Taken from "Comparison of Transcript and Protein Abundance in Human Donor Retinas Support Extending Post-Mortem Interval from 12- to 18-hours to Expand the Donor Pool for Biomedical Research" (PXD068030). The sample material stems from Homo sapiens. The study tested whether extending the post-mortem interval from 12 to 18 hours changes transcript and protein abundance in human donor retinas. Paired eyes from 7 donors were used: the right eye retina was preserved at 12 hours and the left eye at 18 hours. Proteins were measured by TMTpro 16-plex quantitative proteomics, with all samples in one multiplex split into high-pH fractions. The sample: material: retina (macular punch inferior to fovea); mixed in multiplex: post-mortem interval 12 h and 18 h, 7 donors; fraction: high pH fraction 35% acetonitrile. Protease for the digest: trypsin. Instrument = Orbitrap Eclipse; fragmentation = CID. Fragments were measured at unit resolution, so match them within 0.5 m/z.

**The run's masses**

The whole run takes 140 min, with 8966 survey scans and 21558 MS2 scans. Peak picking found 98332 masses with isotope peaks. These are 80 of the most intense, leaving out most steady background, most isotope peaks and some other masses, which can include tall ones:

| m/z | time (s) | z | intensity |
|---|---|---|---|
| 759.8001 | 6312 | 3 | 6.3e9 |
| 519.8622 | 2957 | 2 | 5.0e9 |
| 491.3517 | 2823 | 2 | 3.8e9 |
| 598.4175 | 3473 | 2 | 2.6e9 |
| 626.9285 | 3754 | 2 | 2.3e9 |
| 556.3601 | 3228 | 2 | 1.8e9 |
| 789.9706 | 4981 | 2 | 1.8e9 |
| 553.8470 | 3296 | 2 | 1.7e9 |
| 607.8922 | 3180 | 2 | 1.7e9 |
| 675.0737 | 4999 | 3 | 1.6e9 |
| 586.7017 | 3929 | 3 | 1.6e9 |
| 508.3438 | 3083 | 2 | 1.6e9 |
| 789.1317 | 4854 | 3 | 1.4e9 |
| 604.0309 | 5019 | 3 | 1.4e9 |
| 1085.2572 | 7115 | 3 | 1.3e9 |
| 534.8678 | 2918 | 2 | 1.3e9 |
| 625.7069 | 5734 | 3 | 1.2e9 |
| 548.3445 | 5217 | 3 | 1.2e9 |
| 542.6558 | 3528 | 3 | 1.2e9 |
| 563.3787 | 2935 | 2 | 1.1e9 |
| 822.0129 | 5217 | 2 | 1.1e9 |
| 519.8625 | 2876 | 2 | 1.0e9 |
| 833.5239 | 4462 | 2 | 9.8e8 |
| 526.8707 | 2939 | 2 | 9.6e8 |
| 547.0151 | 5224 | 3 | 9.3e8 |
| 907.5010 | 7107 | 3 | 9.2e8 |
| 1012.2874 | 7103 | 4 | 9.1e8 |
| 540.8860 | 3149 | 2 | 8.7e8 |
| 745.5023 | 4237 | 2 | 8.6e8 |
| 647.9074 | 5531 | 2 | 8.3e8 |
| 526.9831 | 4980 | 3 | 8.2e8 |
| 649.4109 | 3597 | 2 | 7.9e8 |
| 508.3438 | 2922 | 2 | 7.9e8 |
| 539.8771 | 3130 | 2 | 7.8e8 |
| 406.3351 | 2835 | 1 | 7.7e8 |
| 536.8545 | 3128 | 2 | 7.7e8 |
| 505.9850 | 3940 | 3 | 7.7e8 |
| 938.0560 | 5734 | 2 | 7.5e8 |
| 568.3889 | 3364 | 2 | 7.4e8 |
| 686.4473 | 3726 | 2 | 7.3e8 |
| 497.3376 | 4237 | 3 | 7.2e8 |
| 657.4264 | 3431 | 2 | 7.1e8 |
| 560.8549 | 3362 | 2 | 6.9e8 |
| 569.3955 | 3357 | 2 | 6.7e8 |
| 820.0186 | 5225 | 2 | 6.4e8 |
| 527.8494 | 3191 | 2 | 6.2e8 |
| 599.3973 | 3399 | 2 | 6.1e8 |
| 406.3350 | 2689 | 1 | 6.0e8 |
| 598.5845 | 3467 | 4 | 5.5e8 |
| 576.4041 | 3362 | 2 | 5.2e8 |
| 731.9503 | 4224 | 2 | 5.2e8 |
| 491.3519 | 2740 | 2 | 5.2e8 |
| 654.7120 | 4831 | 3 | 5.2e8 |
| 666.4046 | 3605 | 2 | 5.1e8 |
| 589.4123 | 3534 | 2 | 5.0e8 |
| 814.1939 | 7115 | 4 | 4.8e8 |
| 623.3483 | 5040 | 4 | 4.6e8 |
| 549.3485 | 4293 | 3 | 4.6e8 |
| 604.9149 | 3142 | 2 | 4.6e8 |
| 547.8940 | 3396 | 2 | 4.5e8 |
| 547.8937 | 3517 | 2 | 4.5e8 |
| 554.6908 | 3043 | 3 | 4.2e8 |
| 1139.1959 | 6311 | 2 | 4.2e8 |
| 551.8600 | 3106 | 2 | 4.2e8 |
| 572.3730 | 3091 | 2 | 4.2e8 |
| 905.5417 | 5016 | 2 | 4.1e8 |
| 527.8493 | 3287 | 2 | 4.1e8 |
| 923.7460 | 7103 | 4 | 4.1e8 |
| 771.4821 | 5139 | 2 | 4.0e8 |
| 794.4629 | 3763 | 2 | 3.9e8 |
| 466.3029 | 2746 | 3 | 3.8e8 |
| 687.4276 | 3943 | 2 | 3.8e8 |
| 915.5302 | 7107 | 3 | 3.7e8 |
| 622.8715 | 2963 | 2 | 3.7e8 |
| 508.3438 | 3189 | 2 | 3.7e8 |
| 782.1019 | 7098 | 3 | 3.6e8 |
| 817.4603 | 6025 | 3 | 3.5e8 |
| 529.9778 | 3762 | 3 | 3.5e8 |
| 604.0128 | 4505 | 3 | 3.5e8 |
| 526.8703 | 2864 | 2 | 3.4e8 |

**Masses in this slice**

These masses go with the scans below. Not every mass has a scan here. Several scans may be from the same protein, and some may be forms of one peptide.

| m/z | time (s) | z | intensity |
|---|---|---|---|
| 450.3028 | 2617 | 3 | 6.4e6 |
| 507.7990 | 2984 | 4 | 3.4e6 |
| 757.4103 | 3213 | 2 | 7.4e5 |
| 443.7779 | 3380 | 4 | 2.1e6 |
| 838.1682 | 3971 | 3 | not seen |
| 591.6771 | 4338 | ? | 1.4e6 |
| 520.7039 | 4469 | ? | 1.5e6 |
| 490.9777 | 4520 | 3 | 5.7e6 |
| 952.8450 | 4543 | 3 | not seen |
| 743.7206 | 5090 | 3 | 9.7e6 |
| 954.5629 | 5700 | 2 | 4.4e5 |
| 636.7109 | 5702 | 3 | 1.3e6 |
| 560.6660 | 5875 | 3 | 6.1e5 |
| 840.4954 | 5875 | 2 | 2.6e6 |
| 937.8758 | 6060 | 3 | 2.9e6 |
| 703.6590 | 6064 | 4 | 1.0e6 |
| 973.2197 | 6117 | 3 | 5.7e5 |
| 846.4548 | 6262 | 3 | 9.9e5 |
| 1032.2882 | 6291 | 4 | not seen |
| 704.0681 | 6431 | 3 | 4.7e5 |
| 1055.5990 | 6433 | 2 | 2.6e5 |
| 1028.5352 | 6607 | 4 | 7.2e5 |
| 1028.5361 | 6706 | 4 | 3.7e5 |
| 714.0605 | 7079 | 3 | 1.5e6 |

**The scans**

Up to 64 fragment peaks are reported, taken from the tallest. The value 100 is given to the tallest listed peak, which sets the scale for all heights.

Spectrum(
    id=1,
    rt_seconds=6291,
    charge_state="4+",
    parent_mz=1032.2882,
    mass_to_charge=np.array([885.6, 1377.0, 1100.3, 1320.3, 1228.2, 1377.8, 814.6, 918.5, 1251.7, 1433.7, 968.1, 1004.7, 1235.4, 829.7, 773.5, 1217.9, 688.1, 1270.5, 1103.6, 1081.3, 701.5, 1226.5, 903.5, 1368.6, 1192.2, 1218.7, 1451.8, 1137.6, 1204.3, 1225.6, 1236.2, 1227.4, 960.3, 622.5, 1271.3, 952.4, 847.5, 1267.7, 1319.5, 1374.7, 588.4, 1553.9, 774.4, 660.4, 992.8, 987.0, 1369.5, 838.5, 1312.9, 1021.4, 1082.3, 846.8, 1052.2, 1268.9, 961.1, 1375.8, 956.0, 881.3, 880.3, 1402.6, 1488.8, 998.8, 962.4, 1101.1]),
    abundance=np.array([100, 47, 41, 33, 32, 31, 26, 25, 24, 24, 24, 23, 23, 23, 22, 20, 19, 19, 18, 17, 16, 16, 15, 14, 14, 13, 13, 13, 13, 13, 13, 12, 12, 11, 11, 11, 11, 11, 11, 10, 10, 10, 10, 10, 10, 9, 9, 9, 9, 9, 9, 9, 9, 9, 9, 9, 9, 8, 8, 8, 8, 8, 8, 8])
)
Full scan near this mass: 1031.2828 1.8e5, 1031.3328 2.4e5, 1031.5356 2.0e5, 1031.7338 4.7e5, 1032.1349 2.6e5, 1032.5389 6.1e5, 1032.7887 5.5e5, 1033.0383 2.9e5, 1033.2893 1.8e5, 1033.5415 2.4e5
Suggested sequence: (+304.21)-LLENEETQINGFC(+57.02)IIENFK(+304.21)GFTM(+15.99)QQAASLR
ID confidence: firm
From: Retinaldehyde-binding protein 1 (RLBP1, P12271)
Interpreted peaks: b3 (660.4) | y7 (773.5) | y12²⁺ (829.7) | y20³⁺ (880.3) | b5-H2O (885.6) | b5 (903.5) | y22³⁺ (956.0) | y14²⁺ (960.3) | y23³⁺ (998.8) | y9 (1021.4) | y16²⁺ (1081.3) | y17²⁺ (1137.6) | y18²⁺ (1217.9) | y11 (1225.6) | b18²⁺ (1235.4) | y20²⁺ (1319.5) | b9 (1374.7) | b9+i (1375.8) | y21²⁺ (1377.0) | y22²⁺ (1433.7) | b10 (1488.8)

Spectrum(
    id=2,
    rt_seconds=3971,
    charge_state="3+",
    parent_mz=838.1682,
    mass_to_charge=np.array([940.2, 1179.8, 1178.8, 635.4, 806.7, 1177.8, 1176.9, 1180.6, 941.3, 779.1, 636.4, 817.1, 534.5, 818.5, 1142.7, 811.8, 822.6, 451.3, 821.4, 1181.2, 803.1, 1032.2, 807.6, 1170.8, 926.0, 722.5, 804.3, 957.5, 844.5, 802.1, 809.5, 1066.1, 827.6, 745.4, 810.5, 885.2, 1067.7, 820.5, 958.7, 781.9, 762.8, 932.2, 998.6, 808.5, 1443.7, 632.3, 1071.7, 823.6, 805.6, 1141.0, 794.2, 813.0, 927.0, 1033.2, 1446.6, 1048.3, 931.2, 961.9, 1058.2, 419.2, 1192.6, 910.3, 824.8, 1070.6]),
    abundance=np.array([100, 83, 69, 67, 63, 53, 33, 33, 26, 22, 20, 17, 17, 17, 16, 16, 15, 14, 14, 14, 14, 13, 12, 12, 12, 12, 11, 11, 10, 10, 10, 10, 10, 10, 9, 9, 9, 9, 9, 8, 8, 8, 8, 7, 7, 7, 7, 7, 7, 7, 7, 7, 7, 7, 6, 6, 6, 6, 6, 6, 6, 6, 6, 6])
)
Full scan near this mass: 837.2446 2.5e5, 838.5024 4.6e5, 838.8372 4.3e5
Suggested sequence: none found

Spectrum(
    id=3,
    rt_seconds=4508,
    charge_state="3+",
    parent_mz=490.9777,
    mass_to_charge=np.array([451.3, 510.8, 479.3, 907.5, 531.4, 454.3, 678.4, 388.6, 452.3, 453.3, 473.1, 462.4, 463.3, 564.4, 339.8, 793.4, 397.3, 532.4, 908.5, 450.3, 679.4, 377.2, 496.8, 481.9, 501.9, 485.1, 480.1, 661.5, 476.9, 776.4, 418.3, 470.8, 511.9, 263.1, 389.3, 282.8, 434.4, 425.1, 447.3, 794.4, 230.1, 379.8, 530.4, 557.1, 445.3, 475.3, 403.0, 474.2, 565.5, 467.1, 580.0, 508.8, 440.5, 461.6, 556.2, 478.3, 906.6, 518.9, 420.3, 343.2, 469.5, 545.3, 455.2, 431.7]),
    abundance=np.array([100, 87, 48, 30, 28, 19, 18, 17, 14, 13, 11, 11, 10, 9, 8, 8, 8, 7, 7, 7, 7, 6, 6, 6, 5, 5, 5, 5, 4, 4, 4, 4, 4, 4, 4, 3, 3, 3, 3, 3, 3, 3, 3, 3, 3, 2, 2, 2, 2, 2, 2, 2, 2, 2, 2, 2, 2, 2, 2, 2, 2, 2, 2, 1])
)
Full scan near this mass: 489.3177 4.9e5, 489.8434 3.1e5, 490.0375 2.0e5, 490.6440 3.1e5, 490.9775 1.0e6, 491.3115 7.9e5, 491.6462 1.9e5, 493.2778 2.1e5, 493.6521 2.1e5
Suggested sequence: unassigned

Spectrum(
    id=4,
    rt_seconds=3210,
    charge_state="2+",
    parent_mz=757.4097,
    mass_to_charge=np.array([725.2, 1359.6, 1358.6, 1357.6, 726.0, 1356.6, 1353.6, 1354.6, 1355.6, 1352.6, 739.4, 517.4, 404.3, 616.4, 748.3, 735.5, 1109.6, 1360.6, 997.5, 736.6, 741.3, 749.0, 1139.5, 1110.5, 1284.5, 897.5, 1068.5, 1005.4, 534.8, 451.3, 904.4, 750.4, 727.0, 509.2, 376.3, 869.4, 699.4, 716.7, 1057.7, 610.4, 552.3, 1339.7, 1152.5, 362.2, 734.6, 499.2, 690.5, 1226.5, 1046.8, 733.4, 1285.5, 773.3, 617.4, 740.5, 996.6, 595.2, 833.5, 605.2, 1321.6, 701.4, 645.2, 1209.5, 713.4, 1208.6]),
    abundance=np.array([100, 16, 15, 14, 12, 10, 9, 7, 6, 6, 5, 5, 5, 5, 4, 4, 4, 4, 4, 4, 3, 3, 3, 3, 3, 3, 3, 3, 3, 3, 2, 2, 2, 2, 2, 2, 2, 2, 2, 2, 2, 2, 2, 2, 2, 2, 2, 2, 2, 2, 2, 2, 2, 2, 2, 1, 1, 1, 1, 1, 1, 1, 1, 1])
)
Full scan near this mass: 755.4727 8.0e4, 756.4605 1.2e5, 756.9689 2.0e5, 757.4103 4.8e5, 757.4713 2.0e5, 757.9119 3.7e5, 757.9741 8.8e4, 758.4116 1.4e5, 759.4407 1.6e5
Suggested sequence: (+304.21)-GFTMQQAASLR
ID confidence: good
From: Retinaldehyde-binding protein 1 (RLBP1, P12271)
Interpreted peaks: b2 (509.2) | y5 (517.4) | b4 (741.3) | precursor-H2O²⁺ (748.3) | b5 (869.4) | y8 (904.4) | b6 (997.5) | y9 (1005.4) | b7 (1068.5) | b8 (1139.5)

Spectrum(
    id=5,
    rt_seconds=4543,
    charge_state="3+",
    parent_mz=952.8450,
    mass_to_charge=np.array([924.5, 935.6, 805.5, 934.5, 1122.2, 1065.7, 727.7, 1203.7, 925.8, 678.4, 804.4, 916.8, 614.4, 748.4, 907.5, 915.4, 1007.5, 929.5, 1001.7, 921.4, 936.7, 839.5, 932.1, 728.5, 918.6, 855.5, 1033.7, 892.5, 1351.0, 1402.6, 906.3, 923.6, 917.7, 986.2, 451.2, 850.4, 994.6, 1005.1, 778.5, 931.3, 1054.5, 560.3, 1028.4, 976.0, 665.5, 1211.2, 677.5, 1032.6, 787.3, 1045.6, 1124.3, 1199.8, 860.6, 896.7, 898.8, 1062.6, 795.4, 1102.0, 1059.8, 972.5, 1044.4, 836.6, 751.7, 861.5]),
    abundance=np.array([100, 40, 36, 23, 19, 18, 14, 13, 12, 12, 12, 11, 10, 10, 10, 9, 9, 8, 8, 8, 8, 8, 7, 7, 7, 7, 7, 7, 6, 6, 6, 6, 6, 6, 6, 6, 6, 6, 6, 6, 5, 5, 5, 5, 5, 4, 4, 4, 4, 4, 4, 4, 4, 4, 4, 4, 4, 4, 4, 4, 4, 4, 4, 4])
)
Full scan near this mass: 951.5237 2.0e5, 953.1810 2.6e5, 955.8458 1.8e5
Suggested sequence: (+304.21)-VIHNASIMNAVGC(+57.02)C(+57.02)GLQLYK(+304.21)
ID confidence: firm
From: Diphthine methyl ester synthase (DPH5, Q9H2P9)
Interpreted peaks: y1 (451.2) | y2 (614.4) | b10²⁺ (678.4) | y3 or b11²⁺ (727.7) | b13²⁺ (836.6) | b5 (839.5) | y4 (855.5) | b14-H2O²⁺ (907.5) | b14²⁺ (916.8) | y6-H2O (1007.5) | b17²⁺ (1065.7) | y17²⁺ (1102.0) | b18²⁺ (1122.2) | b19²⁺ (1203.7) | y9 (1402.6)

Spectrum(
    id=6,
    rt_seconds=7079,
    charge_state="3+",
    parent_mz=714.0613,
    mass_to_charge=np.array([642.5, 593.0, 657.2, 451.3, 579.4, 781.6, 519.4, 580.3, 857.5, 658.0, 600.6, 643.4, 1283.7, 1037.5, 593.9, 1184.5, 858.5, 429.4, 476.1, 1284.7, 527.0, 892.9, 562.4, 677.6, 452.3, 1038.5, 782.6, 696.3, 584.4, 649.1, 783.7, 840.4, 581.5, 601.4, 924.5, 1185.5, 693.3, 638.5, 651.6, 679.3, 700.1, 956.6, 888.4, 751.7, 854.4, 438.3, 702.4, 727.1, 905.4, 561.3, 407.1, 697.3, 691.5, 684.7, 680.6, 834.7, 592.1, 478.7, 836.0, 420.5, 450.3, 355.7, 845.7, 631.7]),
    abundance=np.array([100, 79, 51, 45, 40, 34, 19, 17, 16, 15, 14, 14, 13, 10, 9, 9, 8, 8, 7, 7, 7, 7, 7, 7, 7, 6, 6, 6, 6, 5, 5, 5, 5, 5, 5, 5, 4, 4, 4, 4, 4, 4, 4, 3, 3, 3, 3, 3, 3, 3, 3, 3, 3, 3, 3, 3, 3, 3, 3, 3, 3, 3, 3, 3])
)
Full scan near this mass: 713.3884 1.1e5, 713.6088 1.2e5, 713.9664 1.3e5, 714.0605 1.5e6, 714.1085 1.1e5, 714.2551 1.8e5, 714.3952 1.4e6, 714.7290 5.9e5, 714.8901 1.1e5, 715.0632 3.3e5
Suggested sequence: (+304.21)-EFLDDLFVFMQK(+304.21)
ID confidence: firm
From: AT-rich interactive domain-containing protein 3B (ARID3B, Q8IVW6)
Interpreted peaks: y3²⁺ (355.7) | y1 (451.3) | y1+i (452.3) | b6²⁺ (519.4) | y2-H2O (561.3) | y2-NH3 (562.4) | y2 (579.4) | y2+i (580.3) | b7²⁺ (593.0) | b8²⁺ (642.5) | y3-NH3 (693.3) | b10²⁺ (781.6) | y4-NH3 (840.4) | y4 (857.5) | y4+i (858.5) | b5 (924.5) | y5 (956.6) | b6 (1037.5) | b6+i (1038.5) | b7 (1184.5) | b7+i (1185.5) | b8 (1283.7) | b8+i (1284.7)

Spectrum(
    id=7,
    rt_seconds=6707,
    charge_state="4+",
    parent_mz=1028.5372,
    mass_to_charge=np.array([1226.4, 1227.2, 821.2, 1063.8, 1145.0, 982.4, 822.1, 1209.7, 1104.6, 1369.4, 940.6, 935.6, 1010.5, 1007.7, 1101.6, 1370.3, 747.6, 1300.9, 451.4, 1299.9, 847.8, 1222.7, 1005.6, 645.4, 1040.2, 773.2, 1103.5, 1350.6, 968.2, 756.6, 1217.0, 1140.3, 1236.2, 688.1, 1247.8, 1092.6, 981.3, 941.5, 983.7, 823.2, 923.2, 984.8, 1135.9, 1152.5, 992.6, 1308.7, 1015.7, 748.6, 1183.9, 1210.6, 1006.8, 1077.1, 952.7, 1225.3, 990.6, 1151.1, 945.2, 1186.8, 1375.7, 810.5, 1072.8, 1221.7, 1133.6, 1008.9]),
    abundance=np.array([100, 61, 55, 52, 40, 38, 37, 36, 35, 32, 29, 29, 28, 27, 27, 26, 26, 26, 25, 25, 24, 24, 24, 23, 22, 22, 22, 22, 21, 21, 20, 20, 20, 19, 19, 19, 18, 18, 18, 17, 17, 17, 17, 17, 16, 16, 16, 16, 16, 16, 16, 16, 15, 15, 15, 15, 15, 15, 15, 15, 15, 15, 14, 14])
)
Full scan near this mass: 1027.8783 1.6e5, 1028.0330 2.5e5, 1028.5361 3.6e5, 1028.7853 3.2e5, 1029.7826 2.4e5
Suggested sequence: (+304.21)-LLENEETQINGFC(+57.02)IIENFK(+304.21)GFTMQQAASLR selected as M+1
ID confidence: speculative
Competing matches: (+304.21)-LLENEETQIN(+0.98)GFC(+57.02)IIENFK(+304.21)GFTMQQAASLR, speculative; (+304.21)-LLENEETQINGFC(+57.02)IIEN(+0.98)FK(+304.21)GFTMQQAASLR, speculative
From: Retinaldehyde-binding protein 1 (RLBP1, P12271), if the peptide is right
Interpreted peaks for the first candidate: y6 (645.4) | b4-H2O or y7-NH3 (756.6) | y9 (1005.6) | b6-NH3 (1015.7) | b15²⁺ (1040.2) | b16²⁺ (1104.6) | b7 (1133.6) | y11 (1209.7) | y11+i (1210.6) | b18-H2O²⁺ (1226.4)

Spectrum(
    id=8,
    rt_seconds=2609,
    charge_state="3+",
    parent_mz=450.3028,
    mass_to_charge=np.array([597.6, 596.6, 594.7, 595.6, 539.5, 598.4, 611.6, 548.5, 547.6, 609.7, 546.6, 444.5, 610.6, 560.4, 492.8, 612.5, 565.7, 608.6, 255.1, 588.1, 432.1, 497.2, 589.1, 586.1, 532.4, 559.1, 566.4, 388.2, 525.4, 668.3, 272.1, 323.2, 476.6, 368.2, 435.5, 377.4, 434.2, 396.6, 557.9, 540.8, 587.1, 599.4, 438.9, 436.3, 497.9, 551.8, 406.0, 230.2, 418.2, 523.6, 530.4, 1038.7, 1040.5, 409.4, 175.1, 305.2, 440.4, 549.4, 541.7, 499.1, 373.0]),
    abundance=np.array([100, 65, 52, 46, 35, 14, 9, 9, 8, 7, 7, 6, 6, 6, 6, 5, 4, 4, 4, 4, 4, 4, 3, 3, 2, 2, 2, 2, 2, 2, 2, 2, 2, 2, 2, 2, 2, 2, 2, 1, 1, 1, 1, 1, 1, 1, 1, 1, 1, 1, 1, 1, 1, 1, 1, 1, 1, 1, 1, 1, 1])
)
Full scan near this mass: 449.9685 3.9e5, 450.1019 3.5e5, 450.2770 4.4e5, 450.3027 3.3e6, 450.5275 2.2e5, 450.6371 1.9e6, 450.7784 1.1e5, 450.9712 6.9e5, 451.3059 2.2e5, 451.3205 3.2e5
Suggested sequence: (+304.21)-LGAVK(+304.21)PR
ID confidence: tentative
Competing matches: (+304.21)-LGAVPK(+304.21)R, speculative
The peaks leave doubt about the order of one residue pair.
Interpreted peaks for the first candidate: y2-NH3 (255.1) | y2 (272.1) | precursor-H2O³⁺ (444.5) | b5²⁺ (539.5) | b3 (546.6) | b6²⁺ (588.1)

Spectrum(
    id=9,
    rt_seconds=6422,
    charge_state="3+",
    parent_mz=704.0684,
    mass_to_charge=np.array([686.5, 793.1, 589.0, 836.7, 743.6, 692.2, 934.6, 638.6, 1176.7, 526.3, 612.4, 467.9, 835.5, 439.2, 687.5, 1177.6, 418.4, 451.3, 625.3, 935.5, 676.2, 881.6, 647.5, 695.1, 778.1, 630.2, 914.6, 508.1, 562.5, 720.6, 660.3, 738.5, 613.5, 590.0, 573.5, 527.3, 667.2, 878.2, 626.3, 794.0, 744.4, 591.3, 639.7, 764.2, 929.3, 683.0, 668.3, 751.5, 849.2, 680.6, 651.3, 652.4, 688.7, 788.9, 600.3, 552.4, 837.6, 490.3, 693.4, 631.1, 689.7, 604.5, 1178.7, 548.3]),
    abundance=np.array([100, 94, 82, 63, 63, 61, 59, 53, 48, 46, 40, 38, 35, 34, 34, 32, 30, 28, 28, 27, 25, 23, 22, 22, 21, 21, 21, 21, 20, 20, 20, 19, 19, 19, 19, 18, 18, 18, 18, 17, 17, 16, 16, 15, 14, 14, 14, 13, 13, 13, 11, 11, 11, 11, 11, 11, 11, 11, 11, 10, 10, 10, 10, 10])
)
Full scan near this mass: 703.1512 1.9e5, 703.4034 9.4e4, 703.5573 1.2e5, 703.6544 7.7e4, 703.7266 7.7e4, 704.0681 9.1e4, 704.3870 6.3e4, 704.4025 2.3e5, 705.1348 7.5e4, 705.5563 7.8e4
Suggested sequence: (+304.21)-WSSVAVPLDLLVSTYR
ID confidence: good
From: GRB2-associated and regulator of MAPK protein 1 (GAREM1, Q9H706)
Interpreted peaks: y3 (439.2) | y4 (526.3) | y4+i (527.3) | y10²⁺ (589.0) | y5 (625.3) | y11²⁺ (638.6) | y6 (738.5) | b11²⁺ (743.6) | b12²⁺ (793.1) | b5 (835.5) | b13²⁺ (836.7) | b6 (934.6) | b6+i (935.5) | y10 (1176.7) | y10+i (1177.6)

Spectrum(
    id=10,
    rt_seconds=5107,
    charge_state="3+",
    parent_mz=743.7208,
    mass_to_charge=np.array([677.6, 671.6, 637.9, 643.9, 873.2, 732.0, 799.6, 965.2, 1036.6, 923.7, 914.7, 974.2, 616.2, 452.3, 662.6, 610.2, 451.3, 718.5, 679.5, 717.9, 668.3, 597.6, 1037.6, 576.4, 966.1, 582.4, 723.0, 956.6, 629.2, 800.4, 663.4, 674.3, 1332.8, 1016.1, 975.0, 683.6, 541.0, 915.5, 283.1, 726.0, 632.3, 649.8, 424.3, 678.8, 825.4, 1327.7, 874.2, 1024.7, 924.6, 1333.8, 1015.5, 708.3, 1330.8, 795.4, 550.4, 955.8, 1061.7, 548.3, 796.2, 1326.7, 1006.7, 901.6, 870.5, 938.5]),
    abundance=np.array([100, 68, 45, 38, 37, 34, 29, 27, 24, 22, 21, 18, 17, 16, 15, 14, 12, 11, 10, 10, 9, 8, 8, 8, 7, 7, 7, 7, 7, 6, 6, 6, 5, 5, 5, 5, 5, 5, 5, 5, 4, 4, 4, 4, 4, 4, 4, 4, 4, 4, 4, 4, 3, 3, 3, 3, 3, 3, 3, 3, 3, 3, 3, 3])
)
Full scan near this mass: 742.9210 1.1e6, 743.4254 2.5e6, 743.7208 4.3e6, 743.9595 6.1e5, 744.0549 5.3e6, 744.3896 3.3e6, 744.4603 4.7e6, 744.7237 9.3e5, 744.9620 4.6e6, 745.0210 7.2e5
Suggested sequence: (+304.21)-AIHFIHQPWYFTTTY
ID confidence: firm
From: Retinaldehyde-binding protein 1 (RLBP1, P12271)
Interpreted peaks: y2 (283.1) | b7²⁺ (576.4) | b12³⁺ or b8-H2O²⁺ (616.2) | y5 (632.3) | b9²⁺ (717.9) | y6 (795.4) | b10²⁺ (799.6) | b11²⁺ (873.2) | b12-H2O²⁺ (914.7) | b12²⁺ (923.7) | b13-H2O²⁺ (965.2) | b13²⁺ (974.2) | b14²⁺ (1024.7)

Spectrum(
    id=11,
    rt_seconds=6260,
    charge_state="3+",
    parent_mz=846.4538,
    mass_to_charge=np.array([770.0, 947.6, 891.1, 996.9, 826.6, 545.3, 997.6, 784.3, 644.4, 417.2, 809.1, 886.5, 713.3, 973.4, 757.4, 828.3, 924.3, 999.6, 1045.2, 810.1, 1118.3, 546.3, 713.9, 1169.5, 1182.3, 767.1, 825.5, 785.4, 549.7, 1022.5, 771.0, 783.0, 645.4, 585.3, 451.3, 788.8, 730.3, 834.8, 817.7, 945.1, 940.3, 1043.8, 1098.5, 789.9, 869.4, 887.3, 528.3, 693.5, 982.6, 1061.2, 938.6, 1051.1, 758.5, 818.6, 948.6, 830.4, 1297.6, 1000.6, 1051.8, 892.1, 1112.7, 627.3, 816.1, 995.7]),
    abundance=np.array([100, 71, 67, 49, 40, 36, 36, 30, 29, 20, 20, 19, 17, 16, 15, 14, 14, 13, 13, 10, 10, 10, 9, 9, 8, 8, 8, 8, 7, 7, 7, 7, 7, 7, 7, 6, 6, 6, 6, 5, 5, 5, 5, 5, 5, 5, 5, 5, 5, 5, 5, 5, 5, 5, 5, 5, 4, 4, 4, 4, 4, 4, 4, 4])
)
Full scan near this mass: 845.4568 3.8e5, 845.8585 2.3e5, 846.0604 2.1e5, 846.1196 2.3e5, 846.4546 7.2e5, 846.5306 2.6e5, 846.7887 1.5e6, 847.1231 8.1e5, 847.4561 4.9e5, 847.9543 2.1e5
Suggested sequence: (+304.21)-YMSVNQAAQQLLEIVQNQR
ID confidence: firm
From: Diphthine methyl ester synthase (DPH5, Q9H2P9)
Interpreted peaks: y3 (417.2) | y4-NH3 (528.3) | y4 (545.3) | y4+i (546.3) | y5-NH3 (627.3) | y5 (644.4) | y5+i (645.4) | b10²⁺ (713.3) | y6 (757.4) | y6+i (758.5) | b11²⁺ (770.0) | b12²⁺ (826.6) | y7-NH3 (869.4) | y7 (886.5) | y7+i (887.3) | b13²⁺ (891.1) | b14²⁺ (947.6) | y8-NH3 (982.6) | b15²⁺ (996.9) | y8 (999.6) | y8+i (1000.6) | b16²⁺ (1061.2) | b7 (1098.5) | y9 (1112.7) | b17²⁺ (1118.3) | b8 (1169.5) | b18²⁺ (1182.3) | b9 (1297.6)

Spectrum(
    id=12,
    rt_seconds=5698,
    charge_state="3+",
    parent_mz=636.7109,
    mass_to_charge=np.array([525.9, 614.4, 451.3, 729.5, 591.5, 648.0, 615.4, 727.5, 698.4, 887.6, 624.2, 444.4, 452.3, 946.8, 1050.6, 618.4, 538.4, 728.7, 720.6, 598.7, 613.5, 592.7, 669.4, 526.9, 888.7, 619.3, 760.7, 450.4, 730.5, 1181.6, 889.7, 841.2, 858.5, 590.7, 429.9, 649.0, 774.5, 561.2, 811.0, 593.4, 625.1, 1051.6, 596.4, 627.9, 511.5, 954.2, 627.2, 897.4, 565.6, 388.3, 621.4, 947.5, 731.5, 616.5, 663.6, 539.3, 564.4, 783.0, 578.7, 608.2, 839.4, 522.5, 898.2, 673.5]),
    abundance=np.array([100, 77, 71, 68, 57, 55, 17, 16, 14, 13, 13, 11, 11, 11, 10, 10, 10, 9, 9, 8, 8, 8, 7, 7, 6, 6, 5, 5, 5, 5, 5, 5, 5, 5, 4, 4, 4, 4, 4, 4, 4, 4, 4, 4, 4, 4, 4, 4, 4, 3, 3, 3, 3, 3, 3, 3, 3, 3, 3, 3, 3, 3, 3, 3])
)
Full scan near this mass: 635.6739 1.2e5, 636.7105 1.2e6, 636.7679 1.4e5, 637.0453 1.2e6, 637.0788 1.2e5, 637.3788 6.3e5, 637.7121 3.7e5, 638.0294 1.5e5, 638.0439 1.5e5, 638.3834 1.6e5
Suggested sequence: (+304.21)-QILDLYMLYK(+304.21)
ID confidence: firm
From: AT-rich interactive domain-containing protein 3B (ARID3B, Q8IVW6)
Interpreted peaks: b5²⁺ (444.4) | y1 (451.3) | y1+i (452.3) | b6²⁺ (525.9) | b7²⁺ (591.5) | y2-H2O (596.4) | y2 (614.4) | y2+i (615.4) | b8²⁺ (648.0) | b9-H2O²⁺ (720.6) | y3 (727.5) | y3+i (728.7) | b9²⁺ (729.5) | b4 (774.5) | y4 (858.5) | b5 (887.6) | b5+i (888.7) | b6 (1050.6) | b6+i (1051.6) | b7 (1181.6)

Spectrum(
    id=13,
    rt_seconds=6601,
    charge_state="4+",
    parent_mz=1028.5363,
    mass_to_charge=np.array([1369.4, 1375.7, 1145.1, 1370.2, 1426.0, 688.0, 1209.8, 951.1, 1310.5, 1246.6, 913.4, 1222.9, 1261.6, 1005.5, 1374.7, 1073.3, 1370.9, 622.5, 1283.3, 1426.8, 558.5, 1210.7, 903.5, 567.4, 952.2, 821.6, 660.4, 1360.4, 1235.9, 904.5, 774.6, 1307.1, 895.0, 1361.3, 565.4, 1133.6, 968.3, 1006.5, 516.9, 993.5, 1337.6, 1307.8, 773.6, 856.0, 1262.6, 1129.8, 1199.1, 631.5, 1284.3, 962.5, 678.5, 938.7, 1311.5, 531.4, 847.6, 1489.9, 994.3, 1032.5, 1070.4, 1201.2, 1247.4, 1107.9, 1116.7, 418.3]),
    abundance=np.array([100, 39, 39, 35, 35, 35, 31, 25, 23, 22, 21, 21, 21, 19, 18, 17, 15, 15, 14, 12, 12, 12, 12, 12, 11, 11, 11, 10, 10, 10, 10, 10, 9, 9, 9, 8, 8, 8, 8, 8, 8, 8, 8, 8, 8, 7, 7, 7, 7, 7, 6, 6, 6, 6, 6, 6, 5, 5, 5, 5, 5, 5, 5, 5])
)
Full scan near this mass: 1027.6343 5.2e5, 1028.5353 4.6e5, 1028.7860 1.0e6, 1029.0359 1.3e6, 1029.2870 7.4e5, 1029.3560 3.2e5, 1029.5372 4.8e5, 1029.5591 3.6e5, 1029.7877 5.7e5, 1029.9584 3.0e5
Compared with scan 1, the neutral mass is about 15.01 Da lighter. The peaks in common include that scan's b3, b5, b9 and b18²⁺. Moved by the same mass, divided by the ion's charge: that scan's y16²⁺ to 1073.3, y17²⁺ to 1129.8, y21²⁺ to 1369.4, y22²⁺ to 1426.0, y22³⁺ to 951.1.
Suggested sequence: (+304.21)-LLENEETQIN(+0.98)GFC(+57.02)IIENFK(+304.21)GFTMQQAASLR
ID confidence: good
From: Retinaldehyde-binding protein 1 (RLBP1, P12271)
Interpreted peaks: b1 (418.3) | b6²⁺ (516.9) | b2 (531.4) | b7²⁺ (567.4) | b3 (660.4) | b9²⁺ (688.0) | b4 (774.6) | y12²⁺ (821.6) | y13²⁺ (895.0) | b5 (903.5) | y8 (904.5) | y21³⁺ (913.4) | y22³⁺ (951.1) | y23³⁺ (993.5) | y9 (1005.5) | y9+i (1006.5) | b6 (1032.5) | y16²⁺ (1073.3) | y17²⁺ (1129.8) | b7 (1133.6) | y18²⁺ (1209.8) | b18²⁺ (1235.9) | b8 (1261.6) | b8+i (1262.6) | y19²⁺ (1283.3) | y21²⁺ (1369.4) | b9 (1374.7) | y22²⁺ (1426.0)

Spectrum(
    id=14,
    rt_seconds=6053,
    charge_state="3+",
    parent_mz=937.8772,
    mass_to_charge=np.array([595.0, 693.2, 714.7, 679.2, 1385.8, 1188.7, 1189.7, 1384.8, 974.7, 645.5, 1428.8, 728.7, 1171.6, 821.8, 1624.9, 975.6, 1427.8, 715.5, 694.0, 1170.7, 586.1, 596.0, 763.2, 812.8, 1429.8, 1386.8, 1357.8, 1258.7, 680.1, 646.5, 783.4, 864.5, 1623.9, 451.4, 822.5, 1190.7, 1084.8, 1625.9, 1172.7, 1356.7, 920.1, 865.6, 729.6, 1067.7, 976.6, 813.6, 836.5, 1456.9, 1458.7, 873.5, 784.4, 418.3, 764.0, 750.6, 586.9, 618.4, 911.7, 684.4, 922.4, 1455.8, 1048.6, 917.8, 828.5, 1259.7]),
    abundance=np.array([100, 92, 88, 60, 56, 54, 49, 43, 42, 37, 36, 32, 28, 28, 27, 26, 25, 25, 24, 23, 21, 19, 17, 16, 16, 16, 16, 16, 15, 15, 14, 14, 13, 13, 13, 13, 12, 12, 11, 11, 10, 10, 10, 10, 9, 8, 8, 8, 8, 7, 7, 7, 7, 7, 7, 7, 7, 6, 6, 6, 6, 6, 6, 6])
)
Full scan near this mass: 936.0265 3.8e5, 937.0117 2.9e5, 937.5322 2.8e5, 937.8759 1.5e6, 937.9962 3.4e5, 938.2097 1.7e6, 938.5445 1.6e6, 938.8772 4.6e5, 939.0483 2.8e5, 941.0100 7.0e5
Suggested sequence: (+304.21)-NILPMTPVWAPVPNLNADLK(+304.21)
ID confidence: firm
From: Protein transport protein Sec24B (SEC24B, O95487)
Interpreted peaks: y1 (451.4) | y8²⁺ (595.0) | b3 (645.5) | b3+i (646.5) | y10²⁺ (693.2) | b10²⁺ (714.7) | y11²⁺ (728.7) | y4 (750.6) | b11²⁺ (763.2) | y12²⁺ (821.8) | y5 (864.5) | y5+i (865.6) | b5 (873.5) | b15²⁺ (974.7) | b8 (1170.7) | y8-NH3 (1171.6) | y8-NH3+i (1172.7) | y8 (1188.7) | y8+i (1189.7) | b9 (1356.7) | y10 (1384.8) | b10 (1427.8) | y11 (1455.8) | b12 (1623.9) | y12-NH3 (1624.9) | y12-NH3+i (1625.9)

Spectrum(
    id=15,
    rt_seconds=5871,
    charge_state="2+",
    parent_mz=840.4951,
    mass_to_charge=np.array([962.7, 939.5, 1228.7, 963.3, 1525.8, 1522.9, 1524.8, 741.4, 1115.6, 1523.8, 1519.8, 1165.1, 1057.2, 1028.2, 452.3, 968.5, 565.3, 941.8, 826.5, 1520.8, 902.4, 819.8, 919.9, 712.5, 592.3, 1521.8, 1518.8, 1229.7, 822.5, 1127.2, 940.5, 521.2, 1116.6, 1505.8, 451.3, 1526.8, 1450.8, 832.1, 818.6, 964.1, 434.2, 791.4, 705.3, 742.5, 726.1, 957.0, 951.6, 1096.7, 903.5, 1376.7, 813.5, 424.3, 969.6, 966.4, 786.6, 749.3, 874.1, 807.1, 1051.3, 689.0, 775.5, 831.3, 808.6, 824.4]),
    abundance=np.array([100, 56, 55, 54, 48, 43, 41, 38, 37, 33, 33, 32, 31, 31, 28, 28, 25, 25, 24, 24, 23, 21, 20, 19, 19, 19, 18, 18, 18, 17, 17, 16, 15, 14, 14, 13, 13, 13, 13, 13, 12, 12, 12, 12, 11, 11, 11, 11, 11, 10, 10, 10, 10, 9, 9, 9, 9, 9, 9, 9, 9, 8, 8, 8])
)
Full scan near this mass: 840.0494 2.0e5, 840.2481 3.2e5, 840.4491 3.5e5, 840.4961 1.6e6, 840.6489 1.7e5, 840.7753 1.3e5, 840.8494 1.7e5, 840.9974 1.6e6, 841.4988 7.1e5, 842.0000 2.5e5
Suggested sequence: (+304.21)-FLFNLPLNIER
ID confidence: firm
From: Exocyst complex component 2 (EXOC2, Q96KP1)
Interpreted peaks: a1 (424.3) | b1 (452.3) | b2 (565.3) | b3 (712.5) | y6 (741.4) | y6+i (742.5) | b4 (826.5) | b5 (939.5) | b5+i (940.5) | y8 (968.5) | y8+i (969.6) | y9 (1115.6) | y9+i (1116.6) | y10 (1228.7) | y10+i (1229.7) | b9 (1376.7) | b10 (1505.8)

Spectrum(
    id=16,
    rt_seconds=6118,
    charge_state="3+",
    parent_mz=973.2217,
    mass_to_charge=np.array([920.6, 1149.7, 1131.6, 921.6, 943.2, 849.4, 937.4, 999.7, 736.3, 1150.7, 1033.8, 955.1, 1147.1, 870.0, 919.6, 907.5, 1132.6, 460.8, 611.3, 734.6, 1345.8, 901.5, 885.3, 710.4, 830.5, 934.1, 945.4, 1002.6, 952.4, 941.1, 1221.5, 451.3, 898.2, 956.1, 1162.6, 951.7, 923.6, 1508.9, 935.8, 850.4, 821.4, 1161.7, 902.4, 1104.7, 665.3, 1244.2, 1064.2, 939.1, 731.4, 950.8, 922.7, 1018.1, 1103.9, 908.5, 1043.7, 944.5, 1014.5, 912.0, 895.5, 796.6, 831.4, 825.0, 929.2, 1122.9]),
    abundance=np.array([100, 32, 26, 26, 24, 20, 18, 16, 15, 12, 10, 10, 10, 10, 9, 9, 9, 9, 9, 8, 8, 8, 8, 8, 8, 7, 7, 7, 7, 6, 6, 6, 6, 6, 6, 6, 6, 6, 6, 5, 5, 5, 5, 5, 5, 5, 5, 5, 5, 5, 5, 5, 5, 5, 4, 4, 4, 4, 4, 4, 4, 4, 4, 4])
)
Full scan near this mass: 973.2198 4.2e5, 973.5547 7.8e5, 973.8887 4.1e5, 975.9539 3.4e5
Suggested sequence: (+304.21)-VLVDVATFPVYTM(+15.99)GAIPIVC(+57.02)K(+304.21)
ID confidence: firm
From: Endonuclease domain-containing 1 protein (ENDOD1, O94919)
Interpreted peaks: y1 (451.3) | y5²⁺ (460.8) | y2 (611.3) | y3 (710.4) | b4 (731.4) | b5 (830.5) | b5+i (831.4) | b13-H2O²⁺ (870.0) | b6 (901.5) | b6+i (902.4) | b14²⁺ (907.5) | y5 (920.6) | y5+i (921.6) | b15-H2O²⁺ (934.1) | b15²⁺ (943.2) | b16²⁺ (999.7) | b7 (1002.6) | y6 (1033.8) | y7 (1104.7) | b8-H2O (1131.6) | b8-H2O+i (1132.6) | b8 (1149.7) | b8+i (1150.7) | y8 (1161.7) | b10 (1345.8) | b11 (1508.9)

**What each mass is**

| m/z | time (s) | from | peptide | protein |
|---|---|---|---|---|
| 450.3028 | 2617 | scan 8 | (+304.21)-LGAVK(+304.21)PR (only a guess) | - |
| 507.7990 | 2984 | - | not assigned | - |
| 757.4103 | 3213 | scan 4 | (+304.21)-GFTMQQAASLR | RLBP1 |
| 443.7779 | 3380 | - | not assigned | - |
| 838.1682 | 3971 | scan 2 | not assigned | - |
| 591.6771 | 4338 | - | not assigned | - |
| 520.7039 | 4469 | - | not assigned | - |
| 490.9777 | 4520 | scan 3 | not assigned | - |
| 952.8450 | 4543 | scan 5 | (+304.21)-VIHNASIMNAVGC(+57.02)C(+57.02)GLQLYK(+304.21) | DPH5 |
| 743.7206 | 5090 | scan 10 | (+304.21)-AIHFIHQPWYFTTTY | RLBP1 |
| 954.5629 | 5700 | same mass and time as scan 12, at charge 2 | (+304.21)-QILDLYMLYK(+304.21) | ARID3B |
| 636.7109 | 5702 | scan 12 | (+304.21)-QILDLYMLYK(+304.21) | ARID3B |
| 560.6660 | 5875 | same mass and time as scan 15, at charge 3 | (+304.21)-FLFNLPLNIER | EXOC2 |
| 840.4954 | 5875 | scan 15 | (+304.21)-FLFNLPLNIER | EXOC2 |
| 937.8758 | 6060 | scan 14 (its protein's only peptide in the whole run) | (+304.21)-NILPMTPVWAPVPNLNADLK(+304.21) | SEC24B (rests on one peptide) |
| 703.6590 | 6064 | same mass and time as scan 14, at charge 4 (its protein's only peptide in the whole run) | (+304.21)-NILPMTPVWAPVPNLNADLK(+304.21) | SEC24B (rests on one peptide) |
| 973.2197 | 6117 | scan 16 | (+304.21)-VLVDVATFPVYTM(+15.99)GAIPIVC(+57.02)K(+304.21) | ENDOD1 |
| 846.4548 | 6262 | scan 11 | (+304.21)-YMSVNQAAQQLLEIVQNQR | DPH5 |
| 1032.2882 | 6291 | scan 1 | (+304.21)-LLENEETQINGFC(+57.02)IIENFK(+304.21)GFTM(+15.99)QQAASLR | RLBP1 |
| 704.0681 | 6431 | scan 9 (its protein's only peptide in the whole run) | (+304.21)-WSSVAVPLDLLVSTYR | GAREM1 (rests on one peptide) |
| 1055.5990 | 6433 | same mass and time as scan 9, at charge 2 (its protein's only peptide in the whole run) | (+304.21)-WSSVAVPLDLLVSTYR | GAREM1 (rests on one peptide) |
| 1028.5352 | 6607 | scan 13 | (+304.21)-LLENEETQIN(+0.98)GFC(+57.02)IIENFK(+304.21)GFTMQQAASLR | RLBP1 |
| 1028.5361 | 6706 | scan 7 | (+304.21)-LLENEETQINGFC(+57.02)IIENFK(+304.21)GFTMQQAASLR selected as M+1 (only a guess) | RLBP1, if the peptide is right |
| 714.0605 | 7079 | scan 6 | (+304.21)-EFLDDLFVFMQK(+304.21) | ARID3B |

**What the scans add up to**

- Scans 1, 4, 10 and 13: 3 peptides of Retinaldehyde-binding protein 1 (RLBP1, P12271). These scans cover residues 187-216 and 237-251 of its 317 residues. Scan 7 may belong here too.
- Scans 5 and 11: 2 peptides of Diphthine methyl ester synthase (DPH5, Q9H2P9). These scans cover residues 107-126 and 187-205 of its 285 residues.
- Scans 6 and 12: 2 peptides of AT-rich interactive domain-containing protein 3B (ARID3B, Q8IVW6). These scans cover residues 220-231 and 245-254 of its 561 residues.